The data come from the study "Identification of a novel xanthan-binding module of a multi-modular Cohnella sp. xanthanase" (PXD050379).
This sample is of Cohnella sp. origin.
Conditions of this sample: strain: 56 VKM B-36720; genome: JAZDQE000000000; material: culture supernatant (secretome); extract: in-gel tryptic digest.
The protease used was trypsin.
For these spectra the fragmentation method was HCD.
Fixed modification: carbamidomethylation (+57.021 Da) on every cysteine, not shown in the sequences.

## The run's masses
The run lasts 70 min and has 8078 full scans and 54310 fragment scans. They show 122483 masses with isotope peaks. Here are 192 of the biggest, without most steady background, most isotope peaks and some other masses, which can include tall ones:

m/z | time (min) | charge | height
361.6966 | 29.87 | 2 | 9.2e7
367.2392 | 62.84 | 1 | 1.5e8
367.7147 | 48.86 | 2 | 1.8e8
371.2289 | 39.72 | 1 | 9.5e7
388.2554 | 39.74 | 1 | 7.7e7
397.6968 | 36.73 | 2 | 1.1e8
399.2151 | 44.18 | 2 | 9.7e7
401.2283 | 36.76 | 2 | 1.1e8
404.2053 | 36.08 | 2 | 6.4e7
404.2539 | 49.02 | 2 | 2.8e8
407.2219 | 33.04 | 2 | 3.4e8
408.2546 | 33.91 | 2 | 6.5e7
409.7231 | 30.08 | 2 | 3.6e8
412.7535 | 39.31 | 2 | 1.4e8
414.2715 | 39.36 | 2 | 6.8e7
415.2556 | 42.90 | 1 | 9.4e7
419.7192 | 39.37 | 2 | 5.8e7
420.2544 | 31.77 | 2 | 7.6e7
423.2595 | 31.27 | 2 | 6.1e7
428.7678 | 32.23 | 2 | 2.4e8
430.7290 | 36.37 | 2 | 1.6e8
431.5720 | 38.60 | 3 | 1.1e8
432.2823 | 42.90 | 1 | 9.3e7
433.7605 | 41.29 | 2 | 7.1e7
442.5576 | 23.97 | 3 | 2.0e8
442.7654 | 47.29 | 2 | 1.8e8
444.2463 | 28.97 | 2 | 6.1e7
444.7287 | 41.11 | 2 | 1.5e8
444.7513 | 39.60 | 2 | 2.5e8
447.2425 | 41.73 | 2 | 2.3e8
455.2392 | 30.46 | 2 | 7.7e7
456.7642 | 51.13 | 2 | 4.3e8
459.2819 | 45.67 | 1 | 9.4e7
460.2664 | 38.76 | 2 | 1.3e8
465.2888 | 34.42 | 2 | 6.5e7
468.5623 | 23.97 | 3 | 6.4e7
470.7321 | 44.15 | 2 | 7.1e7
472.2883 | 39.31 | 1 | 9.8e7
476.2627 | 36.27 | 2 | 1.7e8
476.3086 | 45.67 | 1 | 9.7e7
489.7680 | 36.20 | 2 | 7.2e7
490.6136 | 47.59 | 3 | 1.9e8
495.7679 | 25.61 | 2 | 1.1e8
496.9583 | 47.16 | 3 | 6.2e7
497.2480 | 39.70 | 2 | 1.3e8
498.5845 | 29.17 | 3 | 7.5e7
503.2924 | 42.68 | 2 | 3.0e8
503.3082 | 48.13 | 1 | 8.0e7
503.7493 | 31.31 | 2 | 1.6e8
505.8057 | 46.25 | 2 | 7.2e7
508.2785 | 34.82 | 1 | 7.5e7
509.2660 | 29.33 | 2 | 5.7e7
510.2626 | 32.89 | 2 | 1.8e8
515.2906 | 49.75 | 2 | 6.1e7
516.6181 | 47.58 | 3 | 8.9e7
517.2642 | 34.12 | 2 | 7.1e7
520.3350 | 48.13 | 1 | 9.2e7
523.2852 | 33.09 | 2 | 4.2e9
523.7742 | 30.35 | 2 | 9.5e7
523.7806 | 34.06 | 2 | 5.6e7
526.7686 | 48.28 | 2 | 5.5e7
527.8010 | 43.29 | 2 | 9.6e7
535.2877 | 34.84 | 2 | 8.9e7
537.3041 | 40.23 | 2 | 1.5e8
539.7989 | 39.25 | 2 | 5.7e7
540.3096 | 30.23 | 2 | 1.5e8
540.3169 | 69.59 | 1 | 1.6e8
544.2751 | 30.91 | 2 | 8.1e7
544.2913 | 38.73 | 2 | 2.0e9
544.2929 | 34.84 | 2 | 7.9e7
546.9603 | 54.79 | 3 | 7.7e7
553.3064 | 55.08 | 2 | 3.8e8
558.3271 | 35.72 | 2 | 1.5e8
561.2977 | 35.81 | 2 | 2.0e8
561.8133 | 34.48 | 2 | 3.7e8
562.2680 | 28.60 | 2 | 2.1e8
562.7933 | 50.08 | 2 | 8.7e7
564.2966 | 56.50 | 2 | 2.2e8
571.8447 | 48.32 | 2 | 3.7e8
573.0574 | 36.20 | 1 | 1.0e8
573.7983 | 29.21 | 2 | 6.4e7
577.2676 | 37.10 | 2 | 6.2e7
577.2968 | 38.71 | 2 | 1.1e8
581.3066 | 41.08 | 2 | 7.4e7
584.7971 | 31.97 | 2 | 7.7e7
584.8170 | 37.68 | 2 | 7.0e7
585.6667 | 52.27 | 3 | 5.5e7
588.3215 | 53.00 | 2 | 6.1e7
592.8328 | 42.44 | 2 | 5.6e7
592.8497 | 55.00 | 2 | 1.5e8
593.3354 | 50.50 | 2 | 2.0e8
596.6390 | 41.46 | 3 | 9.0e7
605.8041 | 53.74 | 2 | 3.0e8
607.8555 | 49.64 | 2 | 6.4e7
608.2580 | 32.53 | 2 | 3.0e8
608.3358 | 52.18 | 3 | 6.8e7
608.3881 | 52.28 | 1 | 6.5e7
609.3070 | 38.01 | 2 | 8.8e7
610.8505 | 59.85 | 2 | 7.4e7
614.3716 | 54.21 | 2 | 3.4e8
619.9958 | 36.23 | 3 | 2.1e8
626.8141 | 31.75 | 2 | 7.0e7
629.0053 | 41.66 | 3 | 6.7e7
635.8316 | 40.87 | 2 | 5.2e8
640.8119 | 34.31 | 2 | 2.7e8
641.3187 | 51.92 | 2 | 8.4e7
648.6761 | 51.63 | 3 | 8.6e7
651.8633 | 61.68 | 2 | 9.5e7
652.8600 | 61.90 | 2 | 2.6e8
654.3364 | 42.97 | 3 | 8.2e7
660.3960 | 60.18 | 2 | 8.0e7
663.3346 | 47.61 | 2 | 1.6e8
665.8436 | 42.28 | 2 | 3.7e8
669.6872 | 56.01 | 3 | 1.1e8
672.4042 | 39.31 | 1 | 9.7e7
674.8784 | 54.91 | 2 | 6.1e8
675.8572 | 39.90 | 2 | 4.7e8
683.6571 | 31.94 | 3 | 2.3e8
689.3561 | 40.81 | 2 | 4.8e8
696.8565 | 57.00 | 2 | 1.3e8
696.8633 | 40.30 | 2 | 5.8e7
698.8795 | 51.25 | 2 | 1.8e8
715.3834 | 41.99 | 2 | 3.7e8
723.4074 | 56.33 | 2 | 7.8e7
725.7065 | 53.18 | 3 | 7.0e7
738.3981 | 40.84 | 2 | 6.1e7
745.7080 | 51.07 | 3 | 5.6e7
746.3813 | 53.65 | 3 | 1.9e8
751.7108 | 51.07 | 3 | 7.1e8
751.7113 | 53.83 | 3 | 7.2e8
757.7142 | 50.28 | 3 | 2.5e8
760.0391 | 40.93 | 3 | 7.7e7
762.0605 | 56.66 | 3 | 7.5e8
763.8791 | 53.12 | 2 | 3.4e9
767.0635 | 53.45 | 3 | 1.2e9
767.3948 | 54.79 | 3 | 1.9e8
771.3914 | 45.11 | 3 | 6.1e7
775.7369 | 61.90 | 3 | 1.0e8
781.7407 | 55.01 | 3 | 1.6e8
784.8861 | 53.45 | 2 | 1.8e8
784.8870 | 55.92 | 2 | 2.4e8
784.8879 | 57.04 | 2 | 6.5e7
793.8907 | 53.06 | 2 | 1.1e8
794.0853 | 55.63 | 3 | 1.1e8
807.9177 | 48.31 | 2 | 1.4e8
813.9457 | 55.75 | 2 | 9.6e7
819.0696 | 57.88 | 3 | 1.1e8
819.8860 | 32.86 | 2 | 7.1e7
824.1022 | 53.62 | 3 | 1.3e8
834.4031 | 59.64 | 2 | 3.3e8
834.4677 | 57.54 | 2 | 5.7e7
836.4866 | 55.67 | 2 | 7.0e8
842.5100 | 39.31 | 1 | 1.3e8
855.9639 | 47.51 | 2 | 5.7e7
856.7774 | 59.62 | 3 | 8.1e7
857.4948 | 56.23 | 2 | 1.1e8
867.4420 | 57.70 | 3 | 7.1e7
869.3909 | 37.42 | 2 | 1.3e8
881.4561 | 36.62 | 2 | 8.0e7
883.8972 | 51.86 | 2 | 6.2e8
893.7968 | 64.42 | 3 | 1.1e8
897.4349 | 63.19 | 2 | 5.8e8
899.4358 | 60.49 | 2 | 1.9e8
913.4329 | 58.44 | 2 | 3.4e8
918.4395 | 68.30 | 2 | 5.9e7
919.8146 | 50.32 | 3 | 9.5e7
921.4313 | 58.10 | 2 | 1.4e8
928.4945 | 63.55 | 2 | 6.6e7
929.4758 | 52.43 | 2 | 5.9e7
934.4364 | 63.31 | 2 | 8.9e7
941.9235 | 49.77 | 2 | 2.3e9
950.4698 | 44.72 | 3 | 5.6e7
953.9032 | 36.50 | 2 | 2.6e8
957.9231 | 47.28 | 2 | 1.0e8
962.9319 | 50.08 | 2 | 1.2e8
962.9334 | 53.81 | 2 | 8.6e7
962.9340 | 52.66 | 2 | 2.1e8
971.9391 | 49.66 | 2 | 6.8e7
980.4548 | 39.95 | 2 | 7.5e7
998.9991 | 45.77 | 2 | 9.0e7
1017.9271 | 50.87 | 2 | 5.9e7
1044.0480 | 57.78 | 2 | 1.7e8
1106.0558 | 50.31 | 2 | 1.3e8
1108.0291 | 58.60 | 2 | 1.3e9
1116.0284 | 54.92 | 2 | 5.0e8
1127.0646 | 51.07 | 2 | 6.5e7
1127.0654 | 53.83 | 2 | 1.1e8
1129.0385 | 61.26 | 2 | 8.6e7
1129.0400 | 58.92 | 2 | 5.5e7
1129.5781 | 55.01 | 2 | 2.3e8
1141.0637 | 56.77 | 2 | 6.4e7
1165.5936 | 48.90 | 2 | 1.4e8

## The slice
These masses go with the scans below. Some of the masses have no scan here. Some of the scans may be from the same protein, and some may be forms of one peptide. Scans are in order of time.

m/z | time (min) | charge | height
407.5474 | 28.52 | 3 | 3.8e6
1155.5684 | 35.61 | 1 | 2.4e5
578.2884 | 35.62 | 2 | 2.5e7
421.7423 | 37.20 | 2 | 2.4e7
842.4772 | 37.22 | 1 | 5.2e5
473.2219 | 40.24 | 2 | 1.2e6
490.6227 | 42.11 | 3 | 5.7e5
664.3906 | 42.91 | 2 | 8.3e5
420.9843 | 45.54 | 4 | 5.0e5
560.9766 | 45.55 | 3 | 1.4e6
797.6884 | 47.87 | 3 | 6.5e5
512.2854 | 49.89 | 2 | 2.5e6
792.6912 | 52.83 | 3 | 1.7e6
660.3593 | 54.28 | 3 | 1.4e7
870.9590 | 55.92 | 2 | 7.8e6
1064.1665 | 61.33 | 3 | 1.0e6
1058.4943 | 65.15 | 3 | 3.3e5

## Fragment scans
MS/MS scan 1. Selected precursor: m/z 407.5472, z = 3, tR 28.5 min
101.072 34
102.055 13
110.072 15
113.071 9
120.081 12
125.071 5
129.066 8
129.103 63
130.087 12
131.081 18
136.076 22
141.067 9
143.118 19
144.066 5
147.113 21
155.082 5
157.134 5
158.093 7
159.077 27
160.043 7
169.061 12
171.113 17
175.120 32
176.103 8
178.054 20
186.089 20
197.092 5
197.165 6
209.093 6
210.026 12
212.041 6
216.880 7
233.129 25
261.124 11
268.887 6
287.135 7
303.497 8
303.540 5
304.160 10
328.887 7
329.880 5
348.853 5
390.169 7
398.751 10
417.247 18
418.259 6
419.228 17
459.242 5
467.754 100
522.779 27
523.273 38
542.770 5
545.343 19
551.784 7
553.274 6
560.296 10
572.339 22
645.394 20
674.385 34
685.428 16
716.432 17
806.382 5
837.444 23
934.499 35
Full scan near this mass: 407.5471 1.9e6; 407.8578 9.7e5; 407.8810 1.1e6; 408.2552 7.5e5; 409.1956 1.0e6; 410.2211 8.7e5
Call: TGQPYEKIER
Assignment confidence: high, 99%
Explained peaks:
y1: 175.120
y2: 304.160
y3: 417.247
y4: 545.343
y5: 674.385
y6: 837.444
y6^2: 419.228
y7: 934.499
y7^2: 467.754
y9^2: 560.296
b2: 159.077
b3: 287.135
b8^2: 459.242
y1-NH3: 158.093
y8-H2O^2: 522.779
y8-NH3^2: 523.273
y9-NH3^2: 551.784
b2-H2O: 141.067
a2: 131.081
internal GQ: 186.089
internal PY-CO: 233.129
internal PY: 261.124
internal PYE: 390.169
immonium Q: 101.072
immonium E: 102.055
immonium Y: 136.076

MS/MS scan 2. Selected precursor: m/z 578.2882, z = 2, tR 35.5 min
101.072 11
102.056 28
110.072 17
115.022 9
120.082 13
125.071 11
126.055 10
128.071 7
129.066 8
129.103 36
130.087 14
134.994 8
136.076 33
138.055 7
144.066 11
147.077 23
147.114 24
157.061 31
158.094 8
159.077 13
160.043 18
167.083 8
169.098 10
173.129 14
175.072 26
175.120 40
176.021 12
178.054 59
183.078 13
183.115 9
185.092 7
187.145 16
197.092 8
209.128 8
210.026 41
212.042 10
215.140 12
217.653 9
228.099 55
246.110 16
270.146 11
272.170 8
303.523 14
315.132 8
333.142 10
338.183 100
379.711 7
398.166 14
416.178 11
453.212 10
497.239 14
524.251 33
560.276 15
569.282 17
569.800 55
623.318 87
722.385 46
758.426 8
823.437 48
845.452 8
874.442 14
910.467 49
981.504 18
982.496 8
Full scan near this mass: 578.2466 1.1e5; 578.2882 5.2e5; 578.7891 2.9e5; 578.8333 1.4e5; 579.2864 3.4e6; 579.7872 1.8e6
Call: SSASTVVADYR
Assignment confidence: high, 99%
Explained peaks:
y1: 175.120
y2: 338.183
y3: 453.212
y4: 524.251
y5: 623.318
y6: 722.385
y7: 823.437
y8: 910.467
y9: 981.504
b2: 175.072
b3: 246.110
b4: 333.142
y1-NH3: 158.094
b2-H2O: 157.061
b3-H2O: 228.099
b4-H2O: 315.132
b5-H2O: 416.178
a2: 147.077
p-H2O^2: 569.282
internal SA: 159.077
immonium Y: 136.076

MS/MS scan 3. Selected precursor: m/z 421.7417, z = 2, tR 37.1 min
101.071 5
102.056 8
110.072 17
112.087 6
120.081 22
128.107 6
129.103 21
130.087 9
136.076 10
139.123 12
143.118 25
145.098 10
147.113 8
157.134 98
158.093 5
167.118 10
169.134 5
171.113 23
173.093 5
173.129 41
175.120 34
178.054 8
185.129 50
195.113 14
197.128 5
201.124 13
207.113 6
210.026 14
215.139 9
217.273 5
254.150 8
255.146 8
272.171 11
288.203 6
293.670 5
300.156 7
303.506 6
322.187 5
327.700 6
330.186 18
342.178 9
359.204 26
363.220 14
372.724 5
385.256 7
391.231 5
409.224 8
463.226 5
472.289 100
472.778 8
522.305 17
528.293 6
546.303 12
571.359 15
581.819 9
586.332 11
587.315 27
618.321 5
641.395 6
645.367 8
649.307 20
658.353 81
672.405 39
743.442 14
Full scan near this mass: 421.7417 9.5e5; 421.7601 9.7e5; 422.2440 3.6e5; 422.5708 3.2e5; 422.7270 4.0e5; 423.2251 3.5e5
Call: ALADLPSR
Assignment confidence: high, 98%
Explained peaks:
y1: 175.120
y3: 359.204
y4: 472.289
y5: 587.315
y6: 658.353
b2: 185.129
y1-NH3: 158.093
y3-NH3: 342.178
b2-H2O: 167.118
a2: 157.134
internal LAD: 300.156
immonium R-NH3: 112.087

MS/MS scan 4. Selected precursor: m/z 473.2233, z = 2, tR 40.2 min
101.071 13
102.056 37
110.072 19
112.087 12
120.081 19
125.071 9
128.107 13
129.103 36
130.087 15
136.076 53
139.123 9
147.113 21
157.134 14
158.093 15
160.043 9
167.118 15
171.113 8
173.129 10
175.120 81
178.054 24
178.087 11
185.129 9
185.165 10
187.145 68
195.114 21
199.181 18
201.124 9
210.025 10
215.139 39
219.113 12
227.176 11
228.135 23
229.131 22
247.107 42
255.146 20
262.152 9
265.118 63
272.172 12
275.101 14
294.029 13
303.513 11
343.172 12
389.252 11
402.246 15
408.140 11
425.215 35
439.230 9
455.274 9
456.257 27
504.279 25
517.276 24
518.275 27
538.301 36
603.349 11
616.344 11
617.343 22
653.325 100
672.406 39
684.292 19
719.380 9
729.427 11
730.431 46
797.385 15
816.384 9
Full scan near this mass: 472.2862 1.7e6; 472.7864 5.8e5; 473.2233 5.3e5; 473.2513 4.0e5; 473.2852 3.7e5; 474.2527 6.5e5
Call: (ac)-SYDIYSR
Assignment confidence: fairly high, 90%
Explained peaks:
y1: 175.120
y2: 262.152
y3: 425.215
y4: 538.301
y5: 653.325
y6: 816.384
b3: 408.140
b5: 684.292
y1-NH3: 158.093
b2-H2O: 275.101
a1: 102.056
a2: 265.118
immonium R-NH3: 112.087
immonium Y: 136.076

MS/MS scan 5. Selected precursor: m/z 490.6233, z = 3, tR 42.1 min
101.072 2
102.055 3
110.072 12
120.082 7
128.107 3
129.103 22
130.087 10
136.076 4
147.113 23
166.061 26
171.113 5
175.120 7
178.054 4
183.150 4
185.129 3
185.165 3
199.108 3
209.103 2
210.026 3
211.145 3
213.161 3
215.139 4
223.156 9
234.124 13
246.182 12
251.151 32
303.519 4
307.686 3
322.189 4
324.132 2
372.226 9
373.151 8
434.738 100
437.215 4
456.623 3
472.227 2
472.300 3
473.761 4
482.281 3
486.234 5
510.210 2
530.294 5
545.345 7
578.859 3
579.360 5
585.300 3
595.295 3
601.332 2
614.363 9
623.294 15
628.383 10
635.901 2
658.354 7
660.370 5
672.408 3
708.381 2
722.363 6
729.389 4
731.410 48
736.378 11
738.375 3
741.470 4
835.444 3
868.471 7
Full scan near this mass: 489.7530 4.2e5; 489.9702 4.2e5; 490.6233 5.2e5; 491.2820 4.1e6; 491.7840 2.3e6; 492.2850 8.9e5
Call: IHADWIVKTKQK as its M+3 isotope
Assignment confidence: fairly high, 90%
Alternative assignments: IHADWIVKTKQ(deam)K as its M+2 isotope - very low, 10%
Deamidation and a 13C precursor both add about 1 Da.
Explained peaks, taking the likeliest candidate:
y1: 147.113
b2: 251.151
b3: 322.189
b4: 437.215
b5: 623.294
b6: 736.378
b7: 835.444
y1-H2O: 129.103
y1-NH3: 130.087
b8-NH3^2: 473.761
a2: 223.156
a6: 708.381
internal HAD: 324.132
internal ADW: 373.151
internal ADWI: 486.234
internal HADW: 510.210
immonium Q: 101.072
immonium H: 110.072

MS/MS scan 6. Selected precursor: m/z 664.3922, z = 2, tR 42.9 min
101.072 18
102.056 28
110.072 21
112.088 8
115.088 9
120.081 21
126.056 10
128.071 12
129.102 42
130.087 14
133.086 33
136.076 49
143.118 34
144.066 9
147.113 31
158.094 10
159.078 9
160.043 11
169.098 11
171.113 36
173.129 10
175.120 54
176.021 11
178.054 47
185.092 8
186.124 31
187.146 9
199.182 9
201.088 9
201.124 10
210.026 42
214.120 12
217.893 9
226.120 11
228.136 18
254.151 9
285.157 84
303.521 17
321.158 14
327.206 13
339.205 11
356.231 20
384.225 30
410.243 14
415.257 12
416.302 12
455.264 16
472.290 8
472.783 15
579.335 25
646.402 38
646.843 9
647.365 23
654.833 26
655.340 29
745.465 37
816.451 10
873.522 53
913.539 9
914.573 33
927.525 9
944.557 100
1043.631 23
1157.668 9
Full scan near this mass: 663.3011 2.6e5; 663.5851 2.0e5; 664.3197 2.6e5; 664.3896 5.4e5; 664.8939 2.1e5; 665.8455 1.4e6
Call: GLNVAQVTELRK
Assignment confidence: high, 99%
Explained peaks:
y1: 147.113
y3: 416.302
y6: 745.465
y7: 873.522
y8: 944.557
y8^2: 472.783
y9: 1043.631
y10: 1157.668
y10^2: 579.335
b2: 171.113
b3: 285.157
b4: 384.225
b5: 455.264
y1-H2O: 129.102
y1-NH3: 130.087
y8-NH3: 927.525
a2: 143.118
a4: 356.231
internal LNV: 327.206
immonium Q: 101.072
immonium E: 102.056
immonium R-NH3: 112.088

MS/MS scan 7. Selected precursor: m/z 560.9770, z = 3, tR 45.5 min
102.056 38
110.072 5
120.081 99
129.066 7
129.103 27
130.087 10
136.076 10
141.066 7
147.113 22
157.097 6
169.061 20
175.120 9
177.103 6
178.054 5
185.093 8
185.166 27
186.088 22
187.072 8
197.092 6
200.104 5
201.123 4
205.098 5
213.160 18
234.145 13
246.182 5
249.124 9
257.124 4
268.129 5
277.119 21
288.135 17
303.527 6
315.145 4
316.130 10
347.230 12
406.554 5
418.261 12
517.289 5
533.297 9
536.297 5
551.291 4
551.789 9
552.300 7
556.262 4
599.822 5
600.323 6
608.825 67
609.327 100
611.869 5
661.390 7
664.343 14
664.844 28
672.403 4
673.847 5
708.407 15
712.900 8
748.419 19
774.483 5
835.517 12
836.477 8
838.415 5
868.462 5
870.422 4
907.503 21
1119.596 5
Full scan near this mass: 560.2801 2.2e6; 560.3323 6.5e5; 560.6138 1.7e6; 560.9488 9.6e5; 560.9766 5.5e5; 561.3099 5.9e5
Call: GQASDIKIHADWIVK
Assignment confidence: fairly high, 90%
Explained peaks:
y1: 147.113
y2: 246.182
y7: 868.462
y10^2: 611.869
y12^2: 712.900
y13^2: 748.419
b2: 186.088
b3: 257.124
y1-H2O: 129.103
y1-NH3: 130.087
b2-NH3: 169.061
immonium H: 110.072

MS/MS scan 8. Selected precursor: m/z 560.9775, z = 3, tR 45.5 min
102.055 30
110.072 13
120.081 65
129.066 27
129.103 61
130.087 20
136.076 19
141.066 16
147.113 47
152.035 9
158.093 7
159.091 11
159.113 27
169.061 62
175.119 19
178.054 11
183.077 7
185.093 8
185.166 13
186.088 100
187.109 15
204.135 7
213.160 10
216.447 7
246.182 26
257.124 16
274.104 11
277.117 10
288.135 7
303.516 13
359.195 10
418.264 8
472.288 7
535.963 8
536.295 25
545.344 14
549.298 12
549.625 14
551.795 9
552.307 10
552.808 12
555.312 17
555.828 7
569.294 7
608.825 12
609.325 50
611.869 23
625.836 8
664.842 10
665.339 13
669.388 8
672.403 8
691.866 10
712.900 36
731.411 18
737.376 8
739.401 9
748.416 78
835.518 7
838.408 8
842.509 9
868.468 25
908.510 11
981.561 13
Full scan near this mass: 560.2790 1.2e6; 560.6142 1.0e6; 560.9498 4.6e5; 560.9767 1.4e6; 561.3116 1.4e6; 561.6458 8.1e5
The same precursor as scan 7 and at about the same time. Recurring here: that scan's b2, b3, y1, y2, y7, y10^2, y12^2 and y13^2.
Call: GQASDIKIHADWIVK
Assignment confidence: high, 99%
Explained peaks:
y1: 147.113
y2: 246.182
y4: 545.344
y6: 731.411
y7: 868.468
y8: 981.561
y10^2: 611.869
y11^2: 669.388
y12^2: 712.900
y13^2: 748.416
b2: 186.088
b3: 257.124
y1-H2O: 129.103
y1-NH3: 130.087
b2-NH3: 169.061
a2: 158.093
internal IV-CO: 185.166
internal IV: 213.160
internal ASD: 274.104
immonium H: 110.072
immonium W: 159.091

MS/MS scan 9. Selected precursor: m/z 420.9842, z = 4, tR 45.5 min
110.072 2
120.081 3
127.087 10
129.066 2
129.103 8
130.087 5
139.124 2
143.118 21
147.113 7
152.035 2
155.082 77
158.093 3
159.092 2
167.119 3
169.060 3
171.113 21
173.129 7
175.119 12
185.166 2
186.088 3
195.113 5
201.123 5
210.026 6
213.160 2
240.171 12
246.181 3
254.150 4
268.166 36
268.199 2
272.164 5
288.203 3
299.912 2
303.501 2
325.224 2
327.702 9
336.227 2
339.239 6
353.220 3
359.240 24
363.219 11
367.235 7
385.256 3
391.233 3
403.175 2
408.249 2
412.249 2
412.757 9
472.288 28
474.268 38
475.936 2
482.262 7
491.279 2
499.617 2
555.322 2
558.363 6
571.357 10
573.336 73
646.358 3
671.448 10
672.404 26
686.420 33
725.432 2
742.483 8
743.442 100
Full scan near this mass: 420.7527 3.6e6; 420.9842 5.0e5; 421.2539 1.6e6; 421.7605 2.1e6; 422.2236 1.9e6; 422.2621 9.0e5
The same neutral mass as scan 7, at another charge and at about the same time. Recurring here: scan 7's b2, y1 and y2.
Call: GQASDIKIHADWIVK
Assignment confidence: fairly high, 90%
Explained peaks:
y1: 147.113
y2: 246.181
y8^2: 491.279
y9^2: 555.322
y10^3: 408.249
b2: 186.088
y1-H2O: 129.103
y1-NH3: 130.087
b2-NH3: 169.060
a2: 158.093
immonium H: 110.072
immonium W: 159.092

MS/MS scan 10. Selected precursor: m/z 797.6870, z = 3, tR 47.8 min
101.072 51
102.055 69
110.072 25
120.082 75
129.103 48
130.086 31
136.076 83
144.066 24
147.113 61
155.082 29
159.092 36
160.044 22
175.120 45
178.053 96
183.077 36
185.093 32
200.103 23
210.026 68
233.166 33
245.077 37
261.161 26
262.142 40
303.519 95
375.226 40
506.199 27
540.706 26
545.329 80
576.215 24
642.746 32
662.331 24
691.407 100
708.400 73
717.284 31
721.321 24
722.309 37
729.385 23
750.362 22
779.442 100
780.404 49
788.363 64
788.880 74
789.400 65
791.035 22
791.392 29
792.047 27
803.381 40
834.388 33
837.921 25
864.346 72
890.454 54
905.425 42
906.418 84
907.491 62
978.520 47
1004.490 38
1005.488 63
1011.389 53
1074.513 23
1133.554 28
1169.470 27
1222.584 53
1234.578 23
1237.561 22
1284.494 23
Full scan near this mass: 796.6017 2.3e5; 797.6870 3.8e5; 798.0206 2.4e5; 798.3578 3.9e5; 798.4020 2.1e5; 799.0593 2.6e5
Call: DTDRDNFM(ox)SADEAQAYGLIDK
Assignment confidence: high, 99%
Explained peaks:
y1: 147.113
y2: 262.142
y3: 375.226
y5: 545.329
y6: 708.400
y7: 779.442
y8: 907.491
y9: 978.520
y11: 1222.584
b6: 717.284
b7: 864.346
b8: 1011.389
b8^2: 506.199
b10: 1169.470
b11: 1284.494
b11^2: 642.746
y1-H2O: 129.103
y1-NH3: 130.086
y8-NH3: 890.454
b9-H2O^2: 540.706
b10-H2O^2: 576.215
immonium Q: 101.072
immonium E: 102.055
immonium F: 120.082
immonium Y: 136.076

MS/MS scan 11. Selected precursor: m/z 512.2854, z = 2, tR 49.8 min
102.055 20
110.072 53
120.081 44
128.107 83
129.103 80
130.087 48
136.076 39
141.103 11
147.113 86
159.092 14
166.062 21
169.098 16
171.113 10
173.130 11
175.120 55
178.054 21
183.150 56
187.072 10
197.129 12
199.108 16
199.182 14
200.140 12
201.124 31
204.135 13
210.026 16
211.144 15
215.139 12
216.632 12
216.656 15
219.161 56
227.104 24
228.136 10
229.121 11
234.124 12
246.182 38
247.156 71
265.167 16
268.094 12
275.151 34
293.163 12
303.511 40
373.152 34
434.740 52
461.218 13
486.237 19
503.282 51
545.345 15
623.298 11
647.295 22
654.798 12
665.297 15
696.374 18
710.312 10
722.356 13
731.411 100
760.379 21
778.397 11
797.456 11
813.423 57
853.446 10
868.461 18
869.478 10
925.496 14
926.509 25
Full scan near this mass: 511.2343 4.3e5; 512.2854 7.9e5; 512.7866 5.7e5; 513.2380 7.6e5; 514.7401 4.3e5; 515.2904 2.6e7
Against scan 7, the neutral mass is about 657.35 Da lighter. Shared peaks include scan 7's y1, y2 and y7.
Call: (ac)-IHADWIVK
Assignment confidence: fairly high, 90%
Explained peaks:
y1: 147.113
y2: 246.182
y4: 545.345
y6: 731.411
y7: 868.461
y7^2: 434.740
b2: 293.163
b5: 665.297
b6: 778.397
y1-H2O: 129.103
y1-NH3: 130.087
b2-H2O: 275.151
b4-H2O: 461.218
b5-H2O: 647.295
b6-H2O: 760.379
a1: 128.107
a2: 265.167
p-H2O^2: 503.282
internal AD: 187.072
internal ADW: 373.152
internal ADWI: 486.237
immonium H: 110.072
immonium W: 159.092

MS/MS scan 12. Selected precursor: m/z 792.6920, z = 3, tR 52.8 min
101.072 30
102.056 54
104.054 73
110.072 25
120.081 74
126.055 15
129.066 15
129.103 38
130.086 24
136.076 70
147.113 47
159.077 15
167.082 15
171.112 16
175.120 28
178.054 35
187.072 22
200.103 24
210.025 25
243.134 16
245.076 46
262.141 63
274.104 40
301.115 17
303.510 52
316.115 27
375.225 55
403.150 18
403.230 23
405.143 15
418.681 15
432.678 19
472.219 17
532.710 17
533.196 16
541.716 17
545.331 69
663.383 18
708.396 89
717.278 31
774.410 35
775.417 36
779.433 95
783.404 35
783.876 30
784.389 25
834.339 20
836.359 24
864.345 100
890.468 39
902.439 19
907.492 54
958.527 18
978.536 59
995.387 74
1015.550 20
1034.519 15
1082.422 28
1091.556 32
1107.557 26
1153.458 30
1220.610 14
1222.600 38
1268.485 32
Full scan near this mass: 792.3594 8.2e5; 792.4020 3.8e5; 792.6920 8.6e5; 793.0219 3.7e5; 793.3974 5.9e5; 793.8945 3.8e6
Call: DTDRDNFMSADEAQAYGLIDK as its M+1 isotope
Assignment confidence: high, 99%
Explained peaks:
y1: 147.113
y2: 262.141
y3: 375.225
y5: 545.331
y6: 708.396
y7: 779.433
y8: 907.492
y9: 978.536
y10: 1107.557
y11: 1222.600
b6: 717.278
b7: 864.345
b7^2: 432.678
b8: 995.387
b9: 1082.422
b9^2: 541.716
b10: 1153.458
b11: 1268.485
b15^2: 834.339
y1-H2O: 129.103
y1-NH3: 130.086
y8-NH3: 890.468
b9-H2O^2: 532.710
b9-NH3^2: 533.196
a7: 836.359
internal SA: 159.077
internal GL: 171.112
internal AD: 187.072
internal AQ: 200.103
internal DE: 245.076
internal SAD: 274.104
internal ADE: 316.115
internal SADE: 403.150
internal MSAD: 405.143
immonium Q: 101.072
immonium E: 102.056
immonium M: 104.054
immonium F: 120.081
immonium Y: 136.076

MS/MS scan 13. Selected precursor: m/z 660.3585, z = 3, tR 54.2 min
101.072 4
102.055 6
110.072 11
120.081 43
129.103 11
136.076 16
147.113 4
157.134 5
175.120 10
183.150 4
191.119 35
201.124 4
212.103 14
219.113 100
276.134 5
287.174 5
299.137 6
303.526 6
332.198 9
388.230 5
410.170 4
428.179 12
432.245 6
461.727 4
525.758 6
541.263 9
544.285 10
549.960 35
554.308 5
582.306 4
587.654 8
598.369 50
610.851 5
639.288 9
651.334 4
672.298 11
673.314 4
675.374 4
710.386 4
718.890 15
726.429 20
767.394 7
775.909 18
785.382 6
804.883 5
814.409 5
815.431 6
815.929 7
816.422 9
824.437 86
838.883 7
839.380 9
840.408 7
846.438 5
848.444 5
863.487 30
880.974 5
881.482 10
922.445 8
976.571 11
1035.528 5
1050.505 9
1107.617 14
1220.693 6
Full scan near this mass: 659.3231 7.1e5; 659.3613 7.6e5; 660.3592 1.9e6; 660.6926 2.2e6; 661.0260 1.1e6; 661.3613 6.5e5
Call: FALPNSEIMIHQPLGGVR
Assignment confidence: high, 99%
Explained peaks:
y1: 175.120
y4: 388.230
y6: 598.369
y7: 726.429
y8: 863.487
y8^2: 432.245
y9: 976.571
y10: 1107.617
y10^2: 554.308
y11: 1220.693
y11^2: 610.851
y12^2: 675.374
y13^2: 718.890
y14^2: 775.909
y15^2: 824.437
y15^3: 549.960
y16^2: 880.974
y16^3: 587.654
b2: 219.113
b3: 332.198
y14-NH3^2: 767.394
y15-H2O^2: 815.431
b15-H2O^2: 815.929
b15-NH3^2: 816.422
a2: 191.119
internal PN: 212.103
internal PNS: 299.137
internal PNSE: 428.179
internal PNSEI: 541.263
immonium Q: 101.072
immonium E: 102.055
immonium H: 110.072
immonium F: 120.081
y16^2 isotope: 881.482

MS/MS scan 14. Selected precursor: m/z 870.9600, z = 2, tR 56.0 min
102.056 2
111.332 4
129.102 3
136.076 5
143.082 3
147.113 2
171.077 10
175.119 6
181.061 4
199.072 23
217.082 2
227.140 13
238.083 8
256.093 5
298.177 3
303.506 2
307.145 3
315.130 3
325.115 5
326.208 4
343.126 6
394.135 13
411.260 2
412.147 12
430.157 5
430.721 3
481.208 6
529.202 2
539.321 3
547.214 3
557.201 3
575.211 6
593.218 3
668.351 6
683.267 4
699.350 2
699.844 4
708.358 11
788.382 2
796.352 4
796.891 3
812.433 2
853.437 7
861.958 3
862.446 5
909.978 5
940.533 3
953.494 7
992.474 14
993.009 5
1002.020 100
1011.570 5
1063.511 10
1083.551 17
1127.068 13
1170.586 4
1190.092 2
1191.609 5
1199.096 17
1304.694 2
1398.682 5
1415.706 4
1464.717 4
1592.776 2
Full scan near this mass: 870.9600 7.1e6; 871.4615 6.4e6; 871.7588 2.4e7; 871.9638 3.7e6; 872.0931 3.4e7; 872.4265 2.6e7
Call: (ac)-ALVPMVVEQTNRGER
Assignment confidence: low, 60%
Explained peaks:
y1: 175.119
y7^2: 430.721
y12: 1415.706
y12^2: 708.358
b2: 227.140
b3: 326.208
y10-NH3: 1170.586
y12-NH3: 1398.682
y12-H2O^2: 699.350
y12-NH3^2: 699.844
p-H2O^2: 861.958
p-NH3^2: 862.446
immonium E: 102.056

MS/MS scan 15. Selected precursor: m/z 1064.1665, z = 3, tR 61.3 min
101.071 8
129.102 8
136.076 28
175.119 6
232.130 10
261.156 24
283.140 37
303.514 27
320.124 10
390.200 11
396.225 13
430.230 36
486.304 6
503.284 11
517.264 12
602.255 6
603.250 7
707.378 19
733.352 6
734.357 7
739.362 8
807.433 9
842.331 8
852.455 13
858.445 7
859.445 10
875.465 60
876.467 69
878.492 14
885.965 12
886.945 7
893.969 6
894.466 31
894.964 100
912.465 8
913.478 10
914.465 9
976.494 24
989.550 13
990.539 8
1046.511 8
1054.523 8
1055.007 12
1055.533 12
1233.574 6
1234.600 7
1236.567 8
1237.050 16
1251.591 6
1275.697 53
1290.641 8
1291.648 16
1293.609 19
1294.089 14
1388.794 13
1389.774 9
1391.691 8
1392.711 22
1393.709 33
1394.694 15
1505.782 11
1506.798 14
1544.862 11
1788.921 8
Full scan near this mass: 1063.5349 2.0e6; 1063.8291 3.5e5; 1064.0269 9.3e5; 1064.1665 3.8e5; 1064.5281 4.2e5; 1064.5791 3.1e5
Call: DTDRDNFM(ox)SADEAQAYGLIDKVISSPTNV as its M+2 isotope
Assignment confidence: low, 45%
Alternative assignments: DTDRDN(deam)FM(ox)SADEAQAYGLIDKVISSPTNV as its M+1 isotope - very low, 10%
Deamidation and a 13C precursor both add about 1 Da.
Explained peaks, taking the likeliest candidate:
y2: 232.130
y4: 430.230
y5: 517.264
y24^2: 1293.609
b15^2: 842.331
b22^2: 1236.567
immonium Q: 101.071
immonium Y: 136.076

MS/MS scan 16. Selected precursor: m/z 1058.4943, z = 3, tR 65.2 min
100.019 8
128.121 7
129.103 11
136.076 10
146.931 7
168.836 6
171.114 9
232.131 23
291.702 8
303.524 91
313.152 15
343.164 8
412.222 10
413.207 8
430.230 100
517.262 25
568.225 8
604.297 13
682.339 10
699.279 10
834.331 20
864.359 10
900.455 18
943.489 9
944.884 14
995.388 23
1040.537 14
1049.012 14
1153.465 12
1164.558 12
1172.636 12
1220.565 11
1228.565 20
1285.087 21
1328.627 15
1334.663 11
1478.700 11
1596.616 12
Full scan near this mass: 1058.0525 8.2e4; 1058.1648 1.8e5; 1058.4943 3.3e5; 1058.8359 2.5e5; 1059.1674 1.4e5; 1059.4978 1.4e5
Call: DTDRDNFMSADEAQAYGLIDKVISSPTNV as its M+1 isotope
Assignment confidence: fairly high, 90%
Explained peaks:
y2: 232.131
y4: 430.230
y5: 517.262
y6: 604.297
y11: 1172.636
y27^2: 1478.700
b7: 864.359
b8: 995.388
b10: 1153.465
b12^2: 699.279
b14: 1596.616
b15^2: 834.331
b22^2: 1228.565
b23^2: 1285.087
b24^2: 1328.627
y4-H2O: 412.222
y4-NH3: 413.207
b10-H2O^2: 568.225
internal GL: 171.114
internal PTN: 313.152
immonium Y: 136.076

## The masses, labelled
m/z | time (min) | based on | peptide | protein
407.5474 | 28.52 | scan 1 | TGQPYEKIER | clpP
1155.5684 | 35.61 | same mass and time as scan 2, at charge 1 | SSASTVVADYR | rplJ
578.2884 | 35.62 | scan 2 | SSASTVVADYR | rplJ
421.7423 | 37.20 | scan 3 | ALADLPSR | rplJ
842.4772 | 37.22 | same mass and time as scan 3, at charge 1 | ALADLPSR | rplJ
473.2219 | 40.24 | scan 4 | (ac)-SYDIYSR | clpP
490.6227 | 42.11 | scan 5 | IHADWIVKTKQK as its M+3 isotope | a variant or close relative of clpP
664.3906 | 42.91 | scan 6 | GLNVAQVTELRK | rplJ
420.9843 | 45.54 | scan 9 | GQASDIKIHADWIVK | clpP
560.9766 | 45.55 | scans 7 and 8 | GQASDIKIHADWIVK | clpP
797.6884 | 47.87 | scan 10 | DTDRDNFM(ox)SADEAQAYGLIDK | clpP
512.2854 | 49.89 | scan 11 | (ac)-IHADWIVK | clpP
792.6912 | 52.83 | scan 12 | DTDRDNFMSADEAQAYGLIDK as its M+1 isotope | clpP
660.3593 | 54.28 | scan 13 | FALPNSEIMIHQPLGGVR | clpP
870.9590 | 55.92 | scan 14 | (ac)-ALVPMVVEQTNRGER (uncertain) | clpP, if the peptide is right
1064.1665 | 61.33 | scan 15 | DTDRDNFM(ox)SADEAQAYGLIDKVISSPTNV as its M+2 isotope (only a guess) | clpP, if the peptide is right
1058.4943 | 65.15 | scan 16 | DTDRDNFMSADEAQAYGLIDKVISSPTNV as its M+1 isotope | clpP

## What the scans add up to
- Scans 1, 4, 5, 7, 8, 9, 10, 11, 12, 13 and 16: 8 peptides of ATP-dependent Clp protease proteolytic subunit (clpP, A0ABT6TET7, Cohnella hashimotonis) or of its close relatives. Scans 14 and 15 may belong here too.
- Scans 2, 3 and 6: 3 peptides of Large ribosomal subunit protein uL10 (rplJ, A0ABT6T960, Cohnella hashimotonis). These scans cover residues 23-45 and 127-134 of its 167 residues.